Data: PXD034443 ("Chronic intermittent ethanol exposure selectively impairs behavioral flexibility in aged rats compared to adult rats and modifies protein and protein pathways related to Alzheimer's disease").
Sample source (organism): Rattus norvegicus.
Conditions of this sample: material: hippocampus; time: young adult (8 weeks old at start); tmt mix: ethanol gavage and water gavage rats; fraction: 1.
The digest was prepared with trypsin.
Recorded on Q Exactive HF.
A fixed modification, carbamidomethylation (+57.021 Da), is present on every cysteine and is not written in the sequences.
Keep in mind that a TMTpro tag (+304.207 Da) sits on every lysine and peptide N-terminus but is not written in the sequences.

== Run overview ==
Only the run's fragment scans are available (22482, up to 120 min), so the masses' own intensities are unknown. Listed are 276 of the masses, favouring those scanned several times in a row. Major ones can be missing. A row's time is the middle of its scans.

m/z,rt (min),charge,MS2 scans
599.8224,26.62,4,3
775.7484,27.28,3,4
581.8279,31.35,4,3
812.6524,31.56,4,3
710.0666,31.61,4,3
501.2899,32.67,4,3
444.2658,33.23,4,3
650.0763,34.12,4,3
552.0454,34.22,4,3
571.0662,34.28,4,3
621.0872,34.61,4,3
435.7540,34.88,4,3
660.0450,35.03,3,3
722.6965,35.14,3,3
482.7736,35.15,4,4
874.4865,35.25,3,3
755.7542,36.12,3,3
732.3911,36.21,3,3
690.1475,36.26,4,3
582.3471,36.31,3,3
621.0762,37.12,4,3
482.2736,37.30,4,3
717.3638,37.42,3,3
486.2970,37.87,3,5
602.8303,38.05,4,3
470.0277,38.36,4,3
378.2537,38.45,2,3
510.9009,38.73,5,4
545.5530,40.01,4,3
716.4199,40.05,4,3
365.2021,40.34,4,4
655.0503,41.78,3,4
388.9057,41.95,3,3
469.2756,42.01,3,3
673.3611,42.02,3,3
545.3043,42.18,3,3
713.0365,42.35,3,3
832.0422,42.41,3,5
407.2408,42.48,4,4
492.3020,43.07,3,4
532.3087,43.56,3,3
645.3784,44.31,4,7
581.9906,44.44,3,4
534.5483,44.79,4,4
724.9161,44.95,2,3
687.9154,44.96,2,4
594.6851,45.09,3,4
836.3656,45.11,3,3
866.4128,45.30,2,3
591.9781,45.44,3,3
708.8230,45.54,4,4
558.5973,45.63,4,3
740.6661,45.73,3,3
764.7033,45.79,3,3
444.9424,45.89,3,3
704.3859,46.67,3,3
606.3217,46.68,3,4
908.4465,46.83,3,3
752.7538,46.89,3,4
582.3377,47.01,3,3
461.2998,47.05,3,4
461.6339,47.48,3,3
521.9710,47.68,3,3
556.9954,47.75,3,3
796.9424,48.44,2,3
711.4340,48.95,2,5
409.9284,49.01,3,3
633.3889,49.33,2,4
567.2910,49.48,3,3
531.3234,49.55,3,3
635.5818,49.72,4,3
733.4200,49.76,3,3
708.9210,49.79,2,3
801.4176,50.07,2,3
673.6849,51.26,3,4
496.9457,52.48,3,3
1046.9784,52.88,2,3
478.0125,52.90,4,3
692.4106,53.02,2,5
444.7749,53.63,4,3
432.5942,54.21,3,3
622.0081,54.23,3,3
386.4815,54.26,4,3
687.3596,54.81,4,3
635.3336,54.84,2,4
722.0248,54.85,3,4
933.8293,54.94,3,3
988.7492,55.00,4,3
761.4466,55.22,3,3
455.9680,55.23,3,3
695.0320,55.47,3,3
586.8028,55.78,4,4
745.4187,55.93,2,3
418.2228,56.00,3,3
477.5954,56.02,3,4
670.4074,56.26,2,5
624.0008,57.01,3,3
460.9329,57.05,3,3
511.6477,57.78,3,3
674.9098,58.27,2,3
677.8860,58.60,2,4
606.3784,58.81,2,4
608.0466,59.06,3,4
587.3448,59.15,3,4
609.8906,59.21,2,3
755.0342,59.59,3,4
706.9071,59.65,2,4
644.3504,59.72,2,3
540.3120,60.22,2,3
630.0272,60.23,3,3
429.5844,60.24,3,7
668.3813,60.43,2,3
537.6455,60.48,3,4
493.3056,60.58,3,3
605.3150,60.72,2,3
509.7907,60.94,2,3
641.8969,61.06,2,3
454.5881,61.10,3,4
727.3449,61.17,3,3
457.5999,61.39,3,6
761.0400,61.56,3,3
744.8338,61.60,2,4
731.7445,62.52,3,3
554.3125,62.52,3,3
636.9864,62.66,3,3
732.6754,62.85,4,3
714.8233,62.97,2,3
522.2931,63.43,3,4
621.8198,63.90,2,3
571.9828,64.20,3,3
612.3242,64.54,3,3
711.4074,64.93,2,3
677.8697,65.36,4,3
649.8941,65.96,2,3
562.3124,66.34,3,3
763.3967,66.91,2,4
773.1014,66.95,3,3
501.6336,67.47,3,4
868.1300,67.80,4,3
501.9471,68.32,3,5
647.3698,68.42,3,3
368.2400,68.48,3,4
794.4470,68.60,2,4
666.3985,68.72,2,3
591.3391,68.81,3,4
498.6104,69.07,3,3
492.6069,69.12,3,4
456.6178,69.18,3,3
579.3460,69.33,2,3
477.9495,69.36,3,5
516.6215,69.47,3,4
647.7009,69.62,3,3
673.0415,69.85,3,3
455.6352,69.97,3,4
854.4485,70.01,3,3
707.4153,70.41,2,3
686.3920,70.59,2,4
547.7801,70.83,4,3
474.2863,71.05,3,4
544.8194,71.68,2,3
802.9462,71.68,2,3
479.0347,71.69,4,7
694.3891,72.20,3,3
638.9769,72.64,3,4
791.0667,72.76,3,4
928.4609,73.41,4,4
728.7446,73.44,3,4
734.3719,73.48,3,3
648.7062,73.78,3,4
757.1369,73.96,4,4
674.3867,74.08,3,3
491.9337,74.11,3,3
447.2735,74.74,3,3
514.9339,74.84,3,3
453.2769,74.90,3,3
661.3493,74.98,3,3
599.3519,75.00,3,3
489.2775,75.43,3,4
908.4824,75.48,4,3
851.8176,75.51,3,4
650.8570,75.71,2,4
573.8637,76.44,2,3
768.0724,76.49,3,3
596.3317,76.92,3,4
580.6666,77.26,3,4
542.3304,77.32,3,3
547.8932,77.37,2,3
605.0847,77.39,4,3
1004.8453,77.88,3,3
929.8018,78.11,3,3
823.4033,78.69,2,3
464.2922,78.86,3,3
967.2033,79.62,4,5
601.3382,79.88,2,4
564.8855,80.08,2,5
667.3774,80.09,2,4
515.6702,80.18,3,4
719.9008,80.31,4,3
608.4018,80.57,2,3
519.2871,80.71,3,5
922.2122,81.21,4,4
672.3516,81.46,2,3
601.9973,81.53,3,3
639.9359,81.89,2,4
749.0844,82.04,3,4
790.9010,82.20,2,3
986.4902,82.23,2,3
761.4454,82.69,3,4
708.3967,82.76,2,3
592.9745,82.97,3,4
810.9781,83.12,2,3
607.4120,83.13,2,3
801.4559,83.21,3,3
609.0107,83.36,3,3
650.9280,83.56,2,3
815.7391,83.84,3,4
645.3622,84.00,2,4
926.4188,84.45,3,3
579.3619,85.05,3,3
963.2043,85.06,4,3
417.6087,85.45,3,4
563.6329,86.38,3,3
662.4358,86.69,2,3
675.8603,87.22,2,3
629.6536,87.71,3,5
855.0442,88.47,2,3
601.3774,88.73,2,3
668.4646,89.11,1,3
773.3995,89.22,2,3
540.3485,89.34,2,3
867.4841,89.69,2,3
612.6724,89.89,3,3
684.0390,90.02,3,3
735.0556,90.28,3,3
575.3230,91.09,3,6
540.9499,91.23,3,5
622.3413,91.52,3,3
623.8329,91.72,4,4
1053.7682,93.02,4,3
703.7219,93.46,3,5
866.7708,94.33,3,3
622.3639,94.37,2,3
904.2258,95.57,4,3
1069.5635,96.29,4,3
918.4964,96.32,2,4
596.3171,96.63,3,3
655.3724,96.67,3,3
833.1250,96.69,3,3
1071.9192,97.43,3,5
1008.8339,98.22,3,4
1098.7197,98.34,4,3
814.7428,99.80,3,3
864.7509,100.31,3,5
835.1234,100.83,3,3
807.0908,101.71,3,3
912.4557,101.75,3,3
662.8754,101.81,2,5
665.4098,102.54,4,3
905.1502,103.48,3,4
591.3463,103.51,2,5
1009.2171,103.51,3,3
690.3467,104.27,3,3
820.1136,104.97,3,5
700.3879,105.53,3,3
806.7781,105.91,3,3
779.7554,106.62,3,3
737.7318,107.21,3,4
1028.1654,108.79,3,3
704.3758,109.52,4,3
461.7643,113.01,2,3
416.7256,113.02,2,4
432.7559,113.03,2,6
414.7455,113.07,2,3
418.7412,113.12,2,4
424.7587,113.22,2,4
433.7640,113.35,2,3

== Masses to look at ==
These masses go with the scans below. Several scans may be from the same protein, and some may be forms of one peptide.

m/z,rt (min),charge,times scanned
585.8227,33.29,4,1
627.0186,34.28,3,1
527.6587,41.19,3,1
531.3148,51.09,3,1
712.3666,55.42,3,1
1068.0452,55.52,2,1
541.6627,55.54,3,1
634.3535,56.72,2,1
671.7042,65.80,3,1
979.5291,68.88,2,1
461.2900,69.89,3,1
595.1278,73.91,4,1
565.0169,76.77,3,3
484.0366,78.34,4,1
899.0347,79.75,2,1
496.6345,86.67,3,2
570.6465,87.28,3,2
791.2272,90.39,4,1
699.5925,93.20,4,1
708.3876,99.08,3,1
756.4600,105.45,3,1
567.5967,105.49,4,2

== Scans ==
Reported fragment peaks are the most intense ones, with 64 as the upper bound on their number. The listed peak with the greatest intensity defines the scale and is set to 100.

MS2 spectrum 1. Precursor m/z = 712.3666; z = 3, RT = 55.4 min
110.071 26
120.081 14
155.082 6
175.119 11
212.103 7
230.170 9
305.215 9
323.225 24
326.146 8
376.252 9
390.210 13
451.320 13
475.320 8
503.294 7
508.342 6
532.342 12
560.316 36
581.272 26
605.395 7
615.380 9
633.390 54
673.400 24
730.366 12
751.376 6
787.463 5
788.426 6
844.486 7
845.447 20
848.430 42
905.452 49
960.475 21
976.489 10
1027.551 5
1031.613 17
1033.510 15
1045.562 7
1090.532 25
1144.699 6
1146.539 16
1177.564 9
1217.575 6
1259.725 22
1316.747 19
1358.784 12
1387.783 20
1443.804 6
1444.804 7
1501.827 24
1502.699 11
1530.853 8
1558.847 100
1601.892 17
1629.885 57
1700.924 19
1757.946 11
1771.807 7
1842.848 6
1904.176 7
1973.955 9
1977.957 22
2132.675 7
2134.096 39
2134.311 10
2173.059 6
Best hit: AVGTPGGNSGGAGPGISTMSR, confident, 99%
Marked peaks: {"y1": 175.119, "int(PGG)": 212.103, "cleaved tag": 305.215, "int(PGGN)": 326.146, "b1": 376.252, "b2": 475.320, "b3": 532.342, "y5": 581.272, "a4": 605.395, "b4-H2O": 615.380, "b4": 633.390, "y7": 751.376, "b6": 787.463, "b7": 844.486, "y8": 848.430, "y9": 905.452, "y10": 976.489, "b9-H2O": 1027.551, "y11": 1033.510, "b9": 1045.562, "y12": 1090.532, "y13": 1177.564, "y17": 1502.699}

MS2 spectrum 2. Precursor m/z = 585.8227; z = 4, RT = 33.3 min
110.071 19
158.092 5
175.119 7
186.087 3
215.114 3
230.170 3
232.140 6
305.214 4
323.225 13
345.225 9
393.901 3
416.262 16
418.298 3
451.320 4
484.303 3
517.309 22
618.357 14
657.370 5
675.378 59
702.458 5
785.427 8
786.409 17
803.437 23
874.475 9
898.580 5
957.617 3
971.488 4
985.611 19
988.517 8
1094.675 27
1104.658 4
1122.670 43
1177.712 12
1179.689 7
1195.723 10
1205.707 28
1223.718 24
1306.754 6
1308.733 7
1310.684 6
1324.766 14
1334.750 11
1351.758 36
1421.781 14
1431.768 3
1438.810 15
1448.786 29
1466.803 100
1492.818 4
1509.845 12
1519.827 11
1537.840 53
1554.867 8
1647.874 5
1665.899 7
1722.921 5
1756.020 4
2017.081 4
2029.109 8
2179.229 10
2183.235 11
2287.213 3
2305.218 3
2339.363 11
Best hit: IQRPVSHTENAQGTTALGR, confident, 99%
Marked peaks: {"imm. H": 110.071, "y1-NH3": 158.092, "y1": 175.119, "int(NA)": 186.087, "y2-NH3": 215.114, "y2": 232.140, "cleaved tag": 305.214, "y3": 345.225, "y4": 416.262, "b1": 418.298, "b6-H2O++": 484.303, "y5": 517.309, "y6": 618.357, "y7-H2O": 657.370, "y7": 675.378, "b3": 702.458, "y8-H2O": 785.427, "y8-NH3": 786.409, "y8": 803.437, "y9": 874.475, "b5": 898.580, "a6": 957.617, "y10-NH3": 971.488, "b6": 985.611, "y10": 988.517, "a7": 1094.675, "b7-H2O": 1104.658, "b7": 1122.670, "a8": 1195.723, "b8-H2O": 1205.707, "b8": 1223.718, "b9-H2O": 1334.750, "a10": 1438.810, "b10-H2O": 1448.786, "b10": 1466.803, "a11": 1509.845, "b11-H2O": 1519.827, "b11": 1537.840, "b12": 1665.899, "b13": 1722.921}

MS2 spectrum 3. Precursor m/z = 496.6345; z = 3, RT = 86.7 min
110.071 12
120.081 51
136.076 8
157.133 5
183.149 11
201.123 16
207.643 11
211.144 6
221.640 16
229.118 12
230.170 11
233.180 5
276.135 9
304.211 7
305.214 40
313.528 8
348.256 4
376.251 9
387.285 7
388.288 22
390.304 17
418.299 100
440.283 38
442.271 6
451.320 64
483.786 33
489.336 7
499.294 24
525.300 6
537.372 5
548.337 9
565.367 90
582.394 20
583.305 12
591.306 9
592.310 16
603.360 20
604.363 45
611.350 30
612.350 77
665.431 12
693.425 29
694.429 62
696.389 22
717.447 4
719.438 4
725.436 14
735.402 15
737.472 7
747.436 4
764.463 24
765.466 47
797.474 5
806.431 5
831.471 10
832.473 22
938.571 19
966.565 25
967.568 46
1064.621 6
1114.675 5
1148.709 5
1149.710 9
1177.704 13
Best hit: IFQALCK, confident, 99%
Marked peaks: {"imm. F": 120.081, "cleaved tag": 305.214, "a1": 390.304, "b1": 418.299, "y1": 451.320, "a2": 537.372, "b2": 565.367, "y2": 611.350, "a3": 665.431, "b3": 693.425, "b4-NH3": 747.436, "b4": 764.463}

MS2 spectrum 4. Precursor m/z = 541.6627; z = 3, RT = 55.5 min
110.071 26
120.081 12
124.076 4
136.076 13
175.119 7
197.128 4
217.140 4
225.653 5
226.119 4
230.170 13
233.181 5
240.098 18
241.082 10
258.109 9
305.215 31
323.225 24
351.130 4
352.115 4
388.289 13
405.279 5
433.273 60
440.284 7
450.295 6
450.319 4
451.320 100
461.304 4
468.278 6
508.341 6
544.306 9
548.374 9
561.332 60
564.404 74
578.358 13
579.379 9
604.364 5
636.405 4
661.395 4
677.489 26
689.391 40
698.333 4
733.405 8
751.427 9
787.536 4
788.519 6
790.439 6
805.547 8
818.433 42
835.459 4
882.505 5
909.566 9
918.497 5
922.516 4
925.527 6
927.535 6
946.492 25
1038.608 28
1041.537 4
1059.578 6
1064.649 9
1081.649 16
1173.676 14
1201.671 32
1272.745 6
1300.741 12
Best hit: QQQEQLLK, confident, 99%
Marked peaks: {"int(QE-H2O)": 240.098, "int(QE)": 258.109, "cleaved tag": 305.215, "a1": 405.279, "b1": 433.273, "y1": 451.320, "b2-NH3": 544.306, "b2": 561.332, "y2": 564.404, "a3": 661.395, "y3": 677.489, "b3": 689.391, "y4-H2O": 787.536, "y4-NH3": 788.519, "a4": 790.439, "y4": 805.547, "b4": 818.433, "a5": 918.497, "b5": 946.492, "b6": 1059.578, "y7-NH3": 1173.676}

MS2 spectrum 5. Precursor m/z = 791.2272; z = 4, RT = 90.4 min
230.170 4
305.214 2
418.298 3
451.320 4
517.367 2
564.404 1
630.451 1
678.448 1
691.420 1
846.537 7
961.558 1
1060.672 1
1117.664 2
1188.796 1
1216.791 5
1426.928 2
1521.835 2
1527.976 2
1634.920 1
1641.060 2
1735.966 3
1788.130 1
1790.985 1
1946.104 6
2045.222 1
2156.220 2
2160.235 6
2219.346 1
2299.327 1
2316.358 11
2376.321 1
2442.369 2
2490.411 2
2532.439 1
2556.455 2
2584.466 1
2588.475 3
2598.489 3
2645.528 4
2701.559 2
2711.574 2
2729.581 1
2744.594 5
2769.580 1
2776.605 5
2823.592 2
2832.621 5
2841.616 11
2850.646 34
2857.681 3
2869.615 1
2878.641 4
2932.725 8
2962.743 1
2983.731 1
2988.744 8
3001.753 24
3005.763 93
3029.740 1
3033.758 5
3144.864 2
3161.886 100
Best hit: no peptide assigned

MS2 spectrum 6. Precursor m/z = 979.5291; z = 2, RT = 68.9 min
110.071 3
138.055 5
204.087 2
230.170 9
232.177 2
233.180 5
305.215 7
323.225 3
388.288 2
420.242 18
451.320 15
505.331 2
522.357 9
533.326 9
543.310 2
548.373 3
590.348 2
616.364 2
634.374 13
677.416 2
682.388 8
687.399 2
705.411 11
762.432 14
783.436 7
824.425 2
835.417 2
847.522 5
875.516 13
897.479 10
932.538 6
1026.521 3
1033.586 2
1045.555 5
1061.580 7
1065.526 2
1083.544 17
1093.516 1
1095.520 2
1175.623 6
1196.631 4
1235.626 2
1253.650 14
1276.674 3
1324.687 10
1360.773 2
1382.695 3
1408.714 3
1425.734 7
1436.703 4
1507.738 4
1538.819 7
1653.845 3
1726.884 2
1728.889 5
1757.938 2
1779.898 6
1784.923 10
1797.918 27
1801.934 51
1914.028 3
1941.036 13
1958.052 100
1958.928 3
Best hit: DLTAGLGENTCAK, confident, 99%
Marked peaks: {"cleaved tag": 305.215, "b1": 420.242, "y1": 451.320, "a2": 505.331, "y2": 522.357, "b2": 533.326, "b3-H2O": 616.364, "b3": 634.374, "a4": 677.416, "y3": 682.388, "b4-H2O": 687.399, "b4": 705.411, "b5": 762.432, "y4": 783.436, "a6": 847.522, "b6": 875.516, "y5": 897.479, "b7": 932.538, "y6": 1026.521, "a8": 1033.586, "b8": 1061.580, "y7-H2O": 1065.526, "y7": 1083.544, "b9": 1175.623, "y8": 1196.631, "y9": 1253.650, "b10": 1276.674, "y10": 1324.687, "y11-NH3": 1408.714, "y11": 1425.734, "b11": 1436.703, "b12": 1507.738, "y12": 1538.819, "p": 1958.052}

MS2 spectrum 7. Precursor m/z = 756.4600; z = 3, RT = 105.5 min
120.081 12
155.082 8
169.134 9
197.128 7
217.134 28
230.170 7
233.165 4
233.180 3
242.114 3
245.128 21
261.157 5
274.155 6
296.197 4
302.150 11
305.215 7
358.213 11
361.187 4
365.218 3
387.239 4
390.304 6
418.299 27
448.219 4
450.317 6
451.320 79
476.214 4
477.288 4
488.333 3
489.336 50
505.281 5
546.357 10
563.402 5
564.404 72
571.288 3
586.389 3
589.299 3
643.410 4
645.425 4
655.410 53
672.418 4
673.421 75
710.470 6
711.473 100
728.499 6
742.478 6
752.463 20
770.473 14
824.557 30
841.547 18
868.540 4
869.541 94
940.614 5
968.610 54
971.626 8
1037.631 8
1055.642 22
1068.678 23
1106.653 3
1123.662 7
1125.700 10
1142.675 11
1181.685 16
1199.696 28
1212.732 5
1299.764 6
Best hit: IAPSPVVSSGPFLFIK, confident, 99%
Marked peaks: {"imm. F": 120.081, "int(GP)": 155.082, "int(PV-CO)": 169.134, "int(PV)": 197.128, "int(PF-CO)": 217.134, "int(SGP)": 242.114, "int(PF)": 245.128, "int(PVV)": 296.197, "int(GPF)": 302.150, "cleaved tag": 305.215, "int(PFL)": 358.213, "a1": 390.304, "b1": 418.299, "y1": 451.320, "b2": 489.336, "int(PFLF)": 505.281, "y2": 564.404, "b3": 586.389, "a4": 645.425, "b4-H2O": 655.410, "b4": 673.421, "y3": 711.473, "a5": 742.478, "b5-H2O": 752.463, "b5": 770.473, "y4": 824.557, "a6": 841.547, "b6": 869.541, "a7": 940.614, "b7": 968.610, "y5": 971.626, "b8-H2O": 1037.631, "b8": 1055.642, "y6": 1068.678, "y7": 1125.700, "b9": 1142.675, "b10-H2O": 1181.685, "b10": 1199.696, "y8": 1212.732, "y9": 1299.764}

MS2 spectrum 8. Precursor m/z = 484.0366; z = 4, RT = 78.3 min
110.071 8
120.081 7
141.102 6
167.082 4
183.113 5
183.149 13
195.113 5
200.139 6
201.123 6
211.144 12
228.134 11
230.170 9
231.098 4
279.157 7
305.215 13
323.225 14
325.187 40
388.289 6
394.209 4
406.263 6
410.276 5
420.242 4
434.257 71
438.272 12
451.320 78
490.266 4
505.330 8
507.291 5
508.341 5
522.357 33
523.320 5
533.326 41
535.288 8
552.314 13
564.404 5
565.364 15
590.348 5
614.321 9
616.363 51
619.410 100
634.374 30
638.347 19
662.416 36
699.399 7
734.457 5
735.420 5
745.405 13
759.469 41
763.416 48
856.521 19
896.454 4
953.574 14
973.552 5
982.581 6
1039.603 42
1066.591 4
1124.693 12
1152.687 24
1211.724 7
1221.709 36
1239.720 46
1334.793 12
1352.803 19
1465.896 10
Best hit: EVTEPLNLNPAK, confident, 99%
Marked peaks: {"int(VT-H2O)": 183.113, "int(PL-CO)": 183.149, "int(LN-CO)": 200.139, "int(VT)": 201.123, "int(PL)": 211.144, "int(LN)": 228.134, "int(TE)": 231.098, "cleaved tag": 305.215, "int(PLN)": 325.187, "a1": 406.263, "b1": 434.257, "int(PLNL)": 438.272, "y1": 451.320, "a2": 505.330, "y2": 522.357, "b2": 533.326, "int(PLNLN)": 552.314, "b3-H2O": 616.363, "y3": 619.410, "b3": 634.374, "a4": 735.420, "b4-H2O": 745.405, "b4": 763.416, "b6": 973.552}

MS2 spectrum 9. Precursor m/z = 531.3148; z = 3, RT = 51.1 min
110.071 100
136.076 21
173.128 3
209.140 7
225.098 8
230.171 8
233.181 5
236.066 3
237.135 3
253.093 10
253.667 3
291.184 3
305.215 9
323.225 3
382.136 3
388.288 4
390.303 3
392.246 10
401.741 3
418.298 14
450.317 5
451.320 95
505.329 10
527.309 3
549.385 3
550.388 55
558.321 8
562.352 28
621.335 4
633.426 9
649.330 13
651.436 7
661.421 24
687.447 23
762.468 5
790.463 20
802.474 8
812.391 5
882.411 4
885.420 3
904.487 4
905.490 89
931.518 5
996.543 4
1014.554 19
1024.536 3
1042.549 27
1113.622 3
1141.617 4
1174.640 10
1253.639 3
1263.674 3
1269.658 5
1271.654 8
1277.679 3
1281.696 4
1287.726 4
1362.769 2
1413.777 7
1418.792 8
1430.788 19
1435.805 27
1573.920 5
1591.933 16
Best hit: LSGVEDHVK, confident, 99%
Marked peaks: {"imm. H": 110.071, "int(HV-CO)": 209.140, "int(DH-CO)": 225.098, "int(HV)": 237.135, "int(DH)": 253.093, "cleaved tag": 305.215, "int(EDH)": 382.136, "a1": 390.303, "y4++": 401.741, "b1": 418.298, "y1": 451.320, "b2": 505.329, "y2": 550.388, "b3": 562.352, "a4": 633.426, "b4": 661.421, "y3": 687.447, "a5": 762.468, "b5": 790.463, "y4": 802.474, "b6": 905.490, "y5": 931.518, "a7": 1014.554, "b7-H2O": 1024.536, "b7": 1042.549, "a8": 1113.622, "b8": 1141.617, "y8": 1174.640, "p": 1591.933}

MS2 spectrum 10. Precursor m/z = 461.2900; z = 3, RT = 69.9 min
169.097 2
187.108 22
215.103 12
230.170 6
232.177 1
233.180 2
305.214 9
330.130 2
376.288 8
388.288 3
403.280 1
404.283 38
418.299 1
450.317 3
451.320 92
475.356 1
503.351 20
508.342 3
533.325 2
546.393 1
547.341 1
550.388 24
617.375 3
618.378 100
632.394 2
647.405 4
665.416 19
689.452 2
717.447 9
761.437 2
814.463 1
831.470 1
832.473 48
Best hit: VVDVDVK, confident, 99%
Marked peaks: {"int(VD-CO)": 187.108, "int(VD)": 215.103, "cleaved tag": 305.214, "int(DVD)": 330.130, "a1": 376.288, "b1": 404.283, "y1": 451.320, "a2": 475.356, "b2": 503.351, "y2": 550.388, "b3": 618.378, "y3-H2O": 647.405, "y3": 665.416, "a4": 689.452, "b4": 717.447, "b5-H2O": 814.463, "b5": 832.473}

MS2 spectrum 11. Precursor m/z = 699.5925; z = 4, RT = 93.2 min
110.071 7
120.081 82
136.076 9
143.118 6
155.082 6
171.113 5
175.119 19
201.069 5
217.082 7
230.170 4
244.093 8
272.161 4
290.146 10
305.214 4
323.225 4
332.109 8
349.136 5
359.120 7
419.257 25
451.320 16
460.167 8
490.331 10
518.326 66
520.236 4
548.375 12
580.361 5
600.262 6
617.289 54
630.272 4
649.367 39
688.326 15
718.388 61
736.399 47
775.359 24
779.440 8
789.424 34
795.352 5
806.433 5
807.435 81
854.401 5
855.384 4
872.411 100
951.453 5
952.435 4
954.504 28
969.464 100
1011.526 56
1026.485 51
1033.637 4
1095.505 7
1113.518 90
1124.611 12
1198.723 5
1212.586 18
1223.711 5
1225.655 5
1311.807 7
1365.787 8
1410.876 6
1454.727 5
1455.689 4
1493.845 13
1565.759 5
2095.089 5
Best hit: NVMSAFGLTDDQVSGPPSAPTEDR, confident, 99%
Marked peaks: {"imm. F": 120.081, "int(GL-CO)": 143.118, "int(GP)": 155.082, "int(GL)": 171.113, "y1": 175.119, "int(TD)": 217.082, "int(DQ)": 244.093, "int(GLT)": 272.161, "y2": 290.146, "cleaved tag": 305.214, "int(TDD)": 332.109, "int(DDQ)": 359.120, "b1": 419.257, "int(TDDQ)": 460.167, "a2": 490.331, "b2": 518.326, "y4": 520.236, "y5-NH3": 600.262, "y5": 617.289, "b3": 649.367, "y6": 688.326, "b4-H2O": 718.388, "b4": 736.399, "y7": 775.359, "a5": 779.440, "b5-H2O": 789.424, "b5": 807.435, "y8-H2O": 854.401, "y8-NH3": 855.384, "y8": 872.411, "y9-H2O": 951.453, "y9-NH3": 952.435, "b6": 954.504, "y9": 969.464, "b7": 1011.526, "y10": 1026.485, "y11-H2O": 1095.505, "y11": 1113.518, "b8": 1124.611, "y12": 1212.586, "b9": 1225.655, "b12-H2O": 1565.759}

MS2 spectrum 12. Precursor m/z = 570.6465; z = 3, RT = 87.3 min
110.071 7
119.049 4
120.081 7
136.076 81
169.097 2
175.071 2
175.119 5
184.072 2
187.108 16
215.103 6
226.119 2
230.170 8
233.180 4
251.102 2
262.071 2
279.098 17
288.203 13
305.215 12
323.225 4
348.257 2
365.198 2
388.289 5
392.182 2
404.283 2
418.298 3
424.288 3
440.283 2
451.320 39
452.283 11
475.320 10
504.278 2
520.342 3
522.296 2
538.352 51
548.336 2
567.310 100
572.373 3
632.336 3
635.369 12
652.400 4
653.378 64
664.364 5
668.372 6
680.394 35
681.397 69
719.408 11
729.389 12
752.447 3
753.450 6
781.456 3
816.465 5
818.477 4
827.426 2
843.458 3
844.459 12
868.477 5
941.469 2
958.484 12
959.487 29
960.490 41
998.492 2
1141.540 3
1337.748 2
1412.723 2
Best hit: FDLYDVDSK, confident, 99%
Marked peaks: {"imm. F": 120.081, "imm. Y": 136.076, "int(DV-CO)": 187.108, "int(DV)": 215.103, "int(YD-CO)": 251.102, "int(YD)": 279.098, "cleaved tag": 305.215, "int(DLY)": 392.182, "a1": 424.288, "y1": 451.320, "b1": 452.283, "y2-H2O": 520.342, "y2": 538.352, "b2": 567.310, "y3-H2O": 635.369, "a3": 652.400, "y3": 653.378, "b3": 680.394, "y4": 752.447, "b4": 843.458, "b5": 958.484}

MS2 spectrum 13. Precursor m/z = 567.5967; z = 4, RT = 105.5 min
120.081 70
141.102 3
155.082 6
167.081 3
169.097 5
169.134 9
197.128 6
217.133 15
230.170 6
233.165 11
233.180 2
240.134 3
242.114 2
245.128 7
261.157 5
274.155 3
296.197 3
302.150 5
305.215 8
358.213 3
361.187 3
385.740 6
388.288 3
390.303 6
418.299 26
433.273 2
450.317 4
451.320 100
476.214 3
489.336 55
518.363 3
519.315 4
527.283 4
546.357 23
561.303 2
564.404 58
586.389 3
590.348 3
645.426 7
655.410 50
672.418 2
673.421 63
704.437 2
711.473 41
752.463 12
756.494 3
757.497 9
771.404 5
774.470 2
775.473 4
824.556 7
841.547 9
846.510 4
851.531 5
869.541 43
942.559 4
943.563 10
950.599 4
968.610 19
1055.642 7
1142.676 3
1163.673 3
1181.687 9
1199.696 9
The same neutral mass as scan 7, in a different charge state and at about the same time. Shared peaks include that scan's b7, b8, b9, b10, y1, y2, y3 and y4.
Best hit: IAPSPVVSSGPFLFIK, confident, 99%
Marked peaks: {"imm. F": 120.081, "int(AP-CO)": 141.102, "int(GP)": 155.082, "int(AP)": 169.097, "int(PV-CO)": 169.134, "int(PV)": 197.128, "int(PF-CO)": 217.133, "int(SGP)": 242.114, "int(PF)": 245.128, "int(PVV)": 296.197, "int(GPF)": 302.150, "cleaved tag": 305.215, "int(PFL)": 358.213, "a1": 390.303, "b1": 418.299, "y1": 451.320, "b2": 489.336, "int(PVVSSG)": 527.283, "y2": 564.404, "b3": 586.389, "a4": 645.426, "b4-H2O": 655.410, "b4": 673.421, "y3": 711.473, "b5-H2O": 752.463, "y4": 824.556, "a6": 841.547, "b6-H2O": 851.531, "b6": 869.541, "b7-H2O": 950.599, "b7": 968.610, "b8": 1055.642, "b9": 1142.676, "b10-H2O": 1181.687, "b10": 1199.696}

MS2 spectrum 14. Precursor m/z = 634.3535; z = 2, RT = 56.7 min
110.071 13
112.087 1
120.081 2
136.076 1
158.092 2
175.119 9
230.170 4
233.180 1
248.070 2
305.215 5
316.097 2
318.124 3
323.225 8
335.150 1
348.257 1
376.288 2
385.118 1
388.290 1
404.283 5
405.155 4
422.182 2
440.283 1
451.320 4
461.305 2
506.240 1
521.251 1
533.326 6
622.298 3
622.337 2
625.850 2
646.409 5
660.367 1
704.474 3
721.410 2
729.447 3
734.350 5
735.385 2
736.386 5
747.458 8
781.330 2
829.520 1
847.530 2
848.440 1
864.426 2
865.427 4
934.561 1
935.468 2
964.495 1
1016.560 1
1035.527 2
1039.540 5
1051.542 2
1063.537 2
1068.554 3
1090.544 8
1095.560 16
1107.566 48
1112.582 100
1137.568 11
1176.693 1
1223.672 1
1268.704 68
Best hit: VEITVSCR, fairly confident, 90%
Marked peaks: {"imm. R-NH3": 112.087, "y1-NH3": 158.092, "y1": 175.119, "cleaved tag": 305.215, "y2-NH3": 318.124, "y2": 335.150, "a1": 376.288, "b1": 404.283, "y3-NH3": 405.155, "y3": 422.182, "y4": 521.251, "b2": 533.326, "y5": 622.298, "b3": 646.409, "b4-H2O": 729.447, "y6": 735.385, "b4": 747.458, "y7": 864.426}

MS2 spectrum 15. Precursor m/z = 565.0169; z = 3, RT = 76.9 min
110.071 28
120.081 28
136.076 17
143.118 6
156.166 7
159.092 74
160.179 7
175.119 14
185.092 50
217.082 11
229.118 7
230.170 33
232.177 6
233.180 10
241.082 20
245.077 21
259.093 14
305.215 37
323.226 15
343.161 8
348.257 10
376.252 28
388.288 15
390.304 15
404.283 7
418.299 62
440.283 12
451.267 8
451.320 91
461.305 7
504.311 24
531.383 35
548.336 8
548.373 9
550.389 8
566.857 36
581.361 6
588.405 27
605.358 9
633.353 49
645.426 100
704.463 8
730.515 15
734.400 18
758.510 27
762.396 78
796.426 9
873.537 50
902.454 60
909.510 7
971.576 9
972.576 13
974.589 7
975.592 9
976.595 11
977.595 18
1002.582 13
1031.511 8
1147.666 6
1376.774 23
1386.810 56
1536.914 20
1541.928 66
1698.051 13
Best hit: unidentified

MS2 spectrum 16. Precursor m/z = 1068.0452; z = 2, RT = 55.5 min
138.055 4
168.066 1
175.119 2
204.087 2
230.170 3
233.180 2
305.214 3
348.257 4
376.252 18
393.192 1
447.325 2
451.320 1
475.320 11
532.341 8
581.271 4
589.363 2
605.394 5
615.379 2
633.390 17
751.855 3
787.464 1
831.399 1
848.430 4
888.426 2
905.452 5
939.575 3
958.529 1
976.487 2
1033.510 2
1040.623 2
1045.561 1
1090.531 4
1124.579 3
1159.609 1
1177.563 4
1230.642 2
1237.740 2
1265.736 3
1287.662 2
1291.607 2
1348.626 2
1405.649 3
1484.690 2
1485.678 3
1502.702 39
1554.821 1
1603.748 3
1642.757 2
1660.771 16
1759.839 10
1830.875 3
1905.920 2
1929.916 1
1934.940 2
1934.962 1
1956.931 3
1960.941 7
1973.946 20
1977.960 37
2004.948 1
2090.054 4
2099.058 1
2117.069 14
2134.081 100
Same neutral mass as scan 1, in a different charge state and at about the same time. The peaks in common include that scan's y5, y8, y9, y10, y11, y12, y13 and y17.
Best hit: AVGTPGGNSGGAGPGISTMSR, confident, 99%
Marked peaks: {"y1": 175.119, "cleaved tag": 305.214, "a1": 348.257, "b1": 376.252, "y3": 393.192, "a2": 447.325, "b2": 475.320, "b3": 532.341, "y5": 581.271, "a4": 605.394, "b4-H2O": 615.379, "b4": 633.390, "y17++": 751.855, "b6": 787.464, "y8-NH3": 831.399, "y8": 848.430, "y9-NH3": 888.426, "y9": 905.452, "b8": 958.529, "y10": 976.487, "y11": 1033.510, "b9": 1045.561, "y12": 1090.531, "b11": 1159.609, "y13": 1177.563, "b12": 1230.642, "b13": 1287.662, "y14": 1291.607, "y15": 1348.626, "y16": 1405.649, "y17-H2O": 1484.690, "y17-NH3": 1485.678, "y17": 1502.702, "b16": 1554.821, "y18": 1603.748, "y19-H2O": 1642.757, "y19": 1660.771, "y20": 1759.839}

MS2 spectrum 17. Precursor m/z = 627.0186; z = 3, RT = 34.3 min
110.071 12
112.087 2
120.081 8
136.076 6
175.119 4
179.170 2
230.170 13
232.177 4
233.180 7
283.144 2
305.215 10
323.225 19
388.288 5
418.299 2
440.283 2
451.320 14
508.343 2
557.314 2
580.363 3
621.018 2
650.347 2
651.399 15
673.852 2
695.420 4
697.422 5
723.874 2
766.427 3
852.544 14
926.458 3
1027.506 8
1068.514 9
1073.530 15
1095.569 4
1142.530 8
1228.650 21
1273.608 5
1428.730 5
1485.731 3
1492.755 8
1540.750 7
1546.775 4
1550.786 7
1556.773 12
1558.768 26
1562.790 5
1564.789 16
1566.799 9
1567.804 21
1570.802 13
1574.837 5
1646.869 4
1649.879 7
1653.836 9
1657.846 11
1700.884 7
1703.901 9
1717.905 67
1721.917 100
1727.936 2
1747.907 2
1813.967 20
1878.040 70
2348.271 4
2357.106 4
Best hit: KDTCDAEK, fairly confident, 90%
Marked peaks: {"cleaved tag": 305.215, "y1": 451.320, "b4++": 557.314, "y2": 580.363, "p-H2O+++": 621.018, "b6++": 650.347, "y3": 651.399, "y4": 766.427, "b2": 852.544, "y5": 926.458, "y6": 1027.506, "y7": 1142.530, "b5": 1228.650, "b7": 1428.730}

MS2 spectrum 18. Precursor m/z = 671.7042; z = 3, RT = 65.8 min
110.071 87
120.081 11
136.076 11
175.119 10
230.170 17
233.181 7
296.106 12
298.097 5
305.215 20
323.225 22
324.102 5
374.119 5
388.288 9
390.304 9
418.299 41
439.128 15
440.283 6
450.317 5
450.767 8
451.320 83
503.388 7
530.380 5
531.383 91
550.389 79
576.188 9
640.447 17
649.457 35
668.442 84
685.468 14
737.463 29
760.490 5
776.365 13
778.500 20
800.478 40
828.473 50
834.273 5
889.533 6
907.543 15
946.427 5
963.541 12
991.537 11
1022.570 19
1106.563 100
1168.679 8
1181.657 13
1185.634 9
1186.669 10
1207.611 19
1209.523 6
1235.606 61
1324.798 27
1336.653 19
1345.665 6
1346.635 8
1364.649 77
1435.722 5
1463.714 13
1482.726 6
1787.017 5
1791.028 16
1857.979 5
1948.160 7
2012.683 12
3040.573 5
Best hit: LIHCYDEEVVK, confident, 99%
Marked peaks: {"imm. H": 110.071, "imm. Y": 136.076, "int(CY-CO)": 296.106, "int(HC)": 298.097, "cleaved tag": 305.215, "int(CY)": 324.102, "int(DEE)": 374.119, "a1": 390.304, "b1": 418.299, "int(CYD)": 439.128, "y1": 451.320, "a2": 503.388, "b2": 531.383, "y2": 550.389, "int(HCYD)": 576.188, "a3": 640.447, "y3": 649.457, "b3": 668.442, "y4-H2O": 760.490, "y4": 778.500, "a4": 800.478, "b4": 828.473, "y5-H2O": 889.533, "y5": 907.543, "a5": 963.541, "b5": 991.537, "y6": 1022.570, "b6": 1106.563, "y7": 1185.634, "a7": 1207.611, "b7": 1235.606, "a8": 1336.653, "y8": 1345.665, "b8-H2O": 1346.635, "b8": 1364.649, "a9": 1435.722, "b9": 1463.714, "y9": 1482.726}

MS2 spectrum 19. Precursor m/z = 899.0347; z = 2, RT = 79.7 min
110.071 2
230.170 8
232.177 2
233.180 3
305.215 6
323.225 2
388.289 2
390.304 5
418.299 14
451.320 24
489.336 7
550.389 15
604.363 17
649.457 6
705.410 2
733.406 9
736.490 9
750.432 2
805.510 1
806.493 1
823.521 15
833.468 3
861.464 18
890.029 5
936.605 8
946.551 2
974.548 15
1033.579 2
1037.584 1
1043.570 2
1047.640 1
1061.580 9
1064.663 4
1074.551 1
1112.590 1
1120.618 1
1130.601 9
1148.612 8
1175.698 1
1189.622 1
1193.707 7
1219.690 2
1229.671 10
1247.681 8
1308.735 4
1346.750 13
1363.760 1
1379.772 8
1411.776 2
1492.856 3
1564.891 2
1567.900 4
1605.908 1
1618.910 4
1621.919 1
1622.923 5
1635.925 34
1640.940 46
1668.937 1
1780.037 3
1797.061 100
Best hit: LADEQLSSVVK, confident, 99%
Marked peaks: {"cleaved tag": 305.215, "a1": 390.304, "b1": 418.299, "y1": 451.320, "b2": 489.336, "y2": 550.389, "b3": 604.363, "y3": 649.457, "a4": 705.410, "b4": 733.406, "y4": 736.490, "y5-H2O": 805.510, "y5-NH3": 806.493, "y5": 823.521, "a5": 833.468, "b5": 861.464, "p-H2O++": 890.029, "y6": 936.605, "a6": 946.551, "b6": 974.548, "a7": 1033.579, "b7-H2O": 1043.570, "y7-NH3": 1047.640, "b7": 1061.580, "y7": 1064.663, "a8": 1120.618, "b8-H2O": 1130.601, "b8": 1148.612, "y8-H2O": 1175.698, "y8": 1193.707, "a9": 1219.690, "b9-H2O": 1229.671, "b9": 1247.681, "y9": 1308.735, "b10": 1346.750, "y10": 1379.772, "p": 1797.061}

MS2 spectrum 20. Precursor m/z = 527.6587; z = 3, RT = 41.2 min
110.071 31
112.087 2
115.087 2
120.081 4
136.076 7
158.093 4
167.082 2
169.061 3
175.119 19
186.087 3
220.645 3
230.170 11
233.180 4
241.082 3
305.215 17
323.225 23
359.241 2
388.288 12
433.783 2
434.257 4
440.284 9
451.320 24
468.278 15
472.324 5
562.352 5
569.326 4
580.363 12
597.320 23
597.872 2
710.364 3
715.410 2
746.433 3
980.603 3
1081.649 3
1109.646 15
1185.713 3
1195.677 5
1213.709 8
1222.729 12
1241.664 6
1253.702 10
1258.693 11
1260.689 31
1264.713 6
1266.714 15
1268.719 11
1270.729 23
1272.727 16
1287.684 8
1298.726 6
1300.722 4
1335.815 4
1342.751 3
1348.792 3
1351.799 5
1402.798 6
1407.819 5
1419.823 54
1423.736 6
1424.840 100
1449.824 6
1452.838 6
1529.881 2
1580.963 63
Best hit: EKNEIIAR, fairly confident, 90%
Marked peaks: {"imm. R-NH3": 112.087, "y1-NH3": 158.093, "y1": 175.119, "cleaved tag": 305.215, "y3": 359.241, "b2++": 433.783, "b1": 434.257, "y4": 472.324, "y6": 715.410, "b3": 980.603, "a4": 1081.649, "b4": 1109.646, "b5": 1222.729, "b6": 1335.815, "p": 1580.963}

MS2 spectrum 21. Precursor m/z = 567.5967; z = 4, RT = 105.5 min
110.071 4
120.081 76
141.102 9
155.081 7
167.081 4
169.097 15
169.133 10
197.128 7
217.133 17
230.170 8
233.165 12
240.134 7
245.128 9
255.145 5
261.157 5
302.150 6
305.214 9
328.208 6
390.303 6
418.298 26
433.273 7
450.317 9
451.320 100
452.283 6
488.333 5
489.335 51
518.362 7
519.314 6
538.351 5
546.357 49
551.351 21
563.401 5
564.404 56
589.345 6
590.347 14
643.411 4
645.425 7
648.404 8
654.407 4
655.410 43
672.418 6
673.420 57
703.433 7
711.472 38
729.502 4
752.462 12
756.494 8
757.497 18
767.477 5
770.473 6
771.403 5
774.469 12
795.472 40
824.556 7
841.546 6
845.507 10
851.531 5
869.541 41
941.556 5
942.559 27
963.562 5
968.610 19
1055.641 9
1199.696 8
Same precursor as scan 13 and at about the same time. Shared peaks include that scan's b6, b7, b8, b10, y1, y2, y3 and y4.
Best hit: IAPSPVVSSGPFLFIK, confident, 99%
Marked peaks: {"imm. F": 120.081, "int(AP-CO)": 141.102, "int(GP)": 155.081, "int(AP)": 169.097, "int(PV-CO)": 169.133, "int(PV)": 197.128, "int(PF-CO)": 217.133, "int(FL-CO)": 233.165, "int(PF)": 245.128, "int(FL)": 261.157, "int(GPF)": 302.150, "cleaved tag": 305.214, "a1": 390.303, "b1": 418.298, "y1": 451.320, "b2": 489.335, "y2": 564.404, "a4": 645.425, "b4-H2O": 655.410, "b4": 673.420, "y3": 711.472, "b5-H2O": 752.462, "b5": 770.473, "y4": 824.556, "a6": 841.546, "b6-H2O": 851.531, "b6": 869.541, "b7": 968.610, "b8": 1055.641, "b10": 1199.696}
Further peaks fit a co-eluting peptide: AGLPLPAALAFVPR [z=3] - b2 433.273, b3 546.357, y5 589.345, b4 643.411, b5 756.494, y9 941.556

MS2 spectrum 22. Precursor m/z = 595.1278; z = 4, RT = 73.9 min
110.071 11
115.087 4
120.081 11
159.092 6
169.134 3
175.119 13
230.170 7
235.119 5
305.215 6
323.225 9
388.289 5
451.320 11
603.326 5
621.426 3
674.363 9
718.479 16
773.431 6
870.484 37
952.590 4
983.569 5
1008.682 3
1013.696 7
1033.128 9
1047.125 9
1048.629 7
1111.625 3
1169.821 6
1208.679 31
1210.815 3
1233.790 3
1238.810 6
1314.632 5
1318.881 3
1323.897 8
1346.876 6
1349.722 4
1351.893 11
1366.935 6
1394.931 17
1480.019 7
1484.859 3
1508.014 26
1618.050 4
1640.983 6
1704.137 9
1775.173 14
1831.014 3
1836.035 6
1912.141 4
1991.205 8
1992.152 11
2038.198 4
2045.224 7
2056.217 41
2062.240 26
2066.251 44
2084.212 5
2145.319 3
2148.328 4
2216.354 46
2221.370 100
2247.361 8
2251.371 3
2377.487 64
Best hit: KKPGALPVAWLER, confident, 99%
Marked peaks: {"imm. W": 159.092, "y1": 175.119, "cleaved tag": 305.215, "y4": 603.326, "y5": 674.363, "y6": 773.431, "y7": 870.484, "y8": 983.569, "y10": 1111.625, "b2": 1169.821, "y11": 1208.679, "b4": 1323.897, "a5": 1366.935, "b5": 1394.931, "a6": 1480.019, "b6": 1508.014, "y12": 1640.983, "b8": 1704.137, "b9": 1775.173, "p": 2377.487}

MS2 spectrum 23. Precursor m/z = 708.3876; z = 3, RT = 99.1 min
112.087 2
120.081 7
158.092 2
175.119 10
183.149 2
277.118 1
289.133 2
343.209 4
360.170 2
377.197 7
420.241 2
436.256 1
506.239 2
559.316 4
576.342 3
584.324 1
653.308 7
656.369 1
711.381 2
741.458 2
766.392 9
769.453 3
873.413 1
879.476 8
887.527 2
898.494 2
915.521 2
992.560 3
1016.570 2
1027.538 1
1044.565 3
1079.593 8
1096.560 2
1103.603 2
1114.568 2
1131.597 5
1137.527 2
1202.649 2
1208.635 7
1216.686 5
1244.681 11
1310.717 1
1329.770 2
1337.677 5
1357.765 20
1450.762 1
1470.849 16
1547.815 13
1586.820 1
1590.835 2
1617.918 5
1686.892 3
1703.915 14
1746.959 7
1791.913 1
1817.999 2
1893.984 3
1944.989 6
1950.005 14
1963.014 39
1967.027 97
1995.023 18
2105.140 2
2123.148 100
Best hit: DRPIEESLLLFEAMR, confident, 99%
Marked peaks: {"imm. R-NH3": 112.087, "imm. F": 120.081, "y1-NH3": 158.092, "y1": 175.119, "y2-NH3": 289.133, "y3-NH3": 360.170, "y3": 377.197, "b1": 420.241, "y4": 506.239, "b2-NH3": 559.316, "b2": 576.342, "y5": 653.308, "b3-NH3": 656.369, "y6": 766.392, "b4-NH3": 769.453, "y7": 879.476, "a5": 887.527, "b5-NH3": 898.494, "b5": 915.521, "y8": 992.560, "a6": 1016.570, "b6-NH3": 1027.538, "b6": 1044.565, "y9": 1079.593, "a7": 1103.603, "b7-NH3": 1114.568, "b7": 1131.597, "y10": 1208.635, "a8": 1216.686, "b8": 1244.681, "a9": 1329.770, "y11": 1337.677, "b9": 1357.765, "y12": 1450.762, "b10": 1470.849, "y13": 1547.815, "b11": 1617.918, "y14-NH3": 1686.892, "y14": 1703.915, "b12": 1746.959, "b13": 1817.999, "p": 2123.148}

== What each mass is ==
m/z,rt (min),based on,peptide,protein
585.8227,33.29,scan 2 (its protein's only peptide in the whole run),IQRPVSHTENAQGTTALGR,Ptpn18 (rests on one peptide)
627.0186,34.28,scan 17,KDTCDAEK,Ubr3
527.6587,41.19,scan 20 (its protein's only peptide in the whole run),EKNEIIAR,Rufy2 (rests on one peptide)
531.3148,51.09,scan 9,LSGVEDHVK,Slc12a2
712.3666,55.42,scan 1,AVGTPGGNSGGAGPGISTMSR,Prrc2a
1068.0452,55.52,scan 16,AVGTPGGNSGGAGPGISTMSR,Prrc2a
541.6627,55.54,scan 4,QQQEQLLK,Prrc2a
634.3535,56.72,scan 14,VEITVSCR,Cpne5
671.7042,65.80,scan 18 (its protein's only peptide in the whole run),LIHCYDEEVVK,Mapk8ip3 (rests on one peptide)
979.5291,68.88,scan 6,DLTAGLGENTCAK,Ubr3
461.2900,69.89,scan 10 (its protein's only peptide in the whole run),VVDVDVK,Kif3b (rests on one peptide)
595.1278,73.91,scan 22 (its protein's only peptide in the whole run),KKPGALPVAWLER,Gpaa1 (rests on one peptide)
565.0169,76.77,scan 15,not assigned,-
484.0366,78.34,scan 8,EVTEPLNLNPAK,Cmas
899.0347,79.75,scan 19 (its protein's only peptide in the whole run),LADEQLSSVVK,Abhd11 (rests on one peptide)
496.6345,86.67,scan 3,IFQALCK,Slc12a2
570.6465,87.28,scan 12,FDLYDVDSK,Cpne5
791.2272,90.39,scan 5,not assigned,-
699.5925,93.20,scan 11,NVMSAFGLTDDQVSGPPSAPTEDR,Tfg
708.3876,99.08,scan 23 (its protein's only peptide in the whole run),DRPIEESLLLFEAMR,Qars1 (rests on one peptide)
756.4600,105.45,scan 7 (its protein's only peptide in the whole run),IAPSPVVSSGPFLFIK,Nrp1 (rests on one peptide)
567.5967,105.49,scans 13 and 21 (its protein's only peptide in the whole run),IAPSPVVSSGPFLFIK,Nrp1 (rests on one peptide)

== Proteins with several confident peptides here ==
- Scans 1, 4 and 16: 2 peptides of Protein PRRC2A (Prrc2a, Q6MG48). These scans cover residues 649-656 and 1351-1371 of its 2161 residues.
- Scans 3 and 9: 2 peptides of Solute carrier family 12 member 2 (Slc12a2, E9PTX9). These scans cover residues 616-622 and 768-776 of its 1203 residues.
- Scans 6 and 17: 2 peptides of E3 ubiquitin-protein ligase (Ubr3, D4A7F0). These scans cover residues 275-287 and 1593-1600 of its 1886 residues.
- Scans 12 and 14: 2 peptides of Copine-5 (Cpne5, A0A8I6A0U5). These scans cover residues 25-32 and 94-102 of its 610 residues.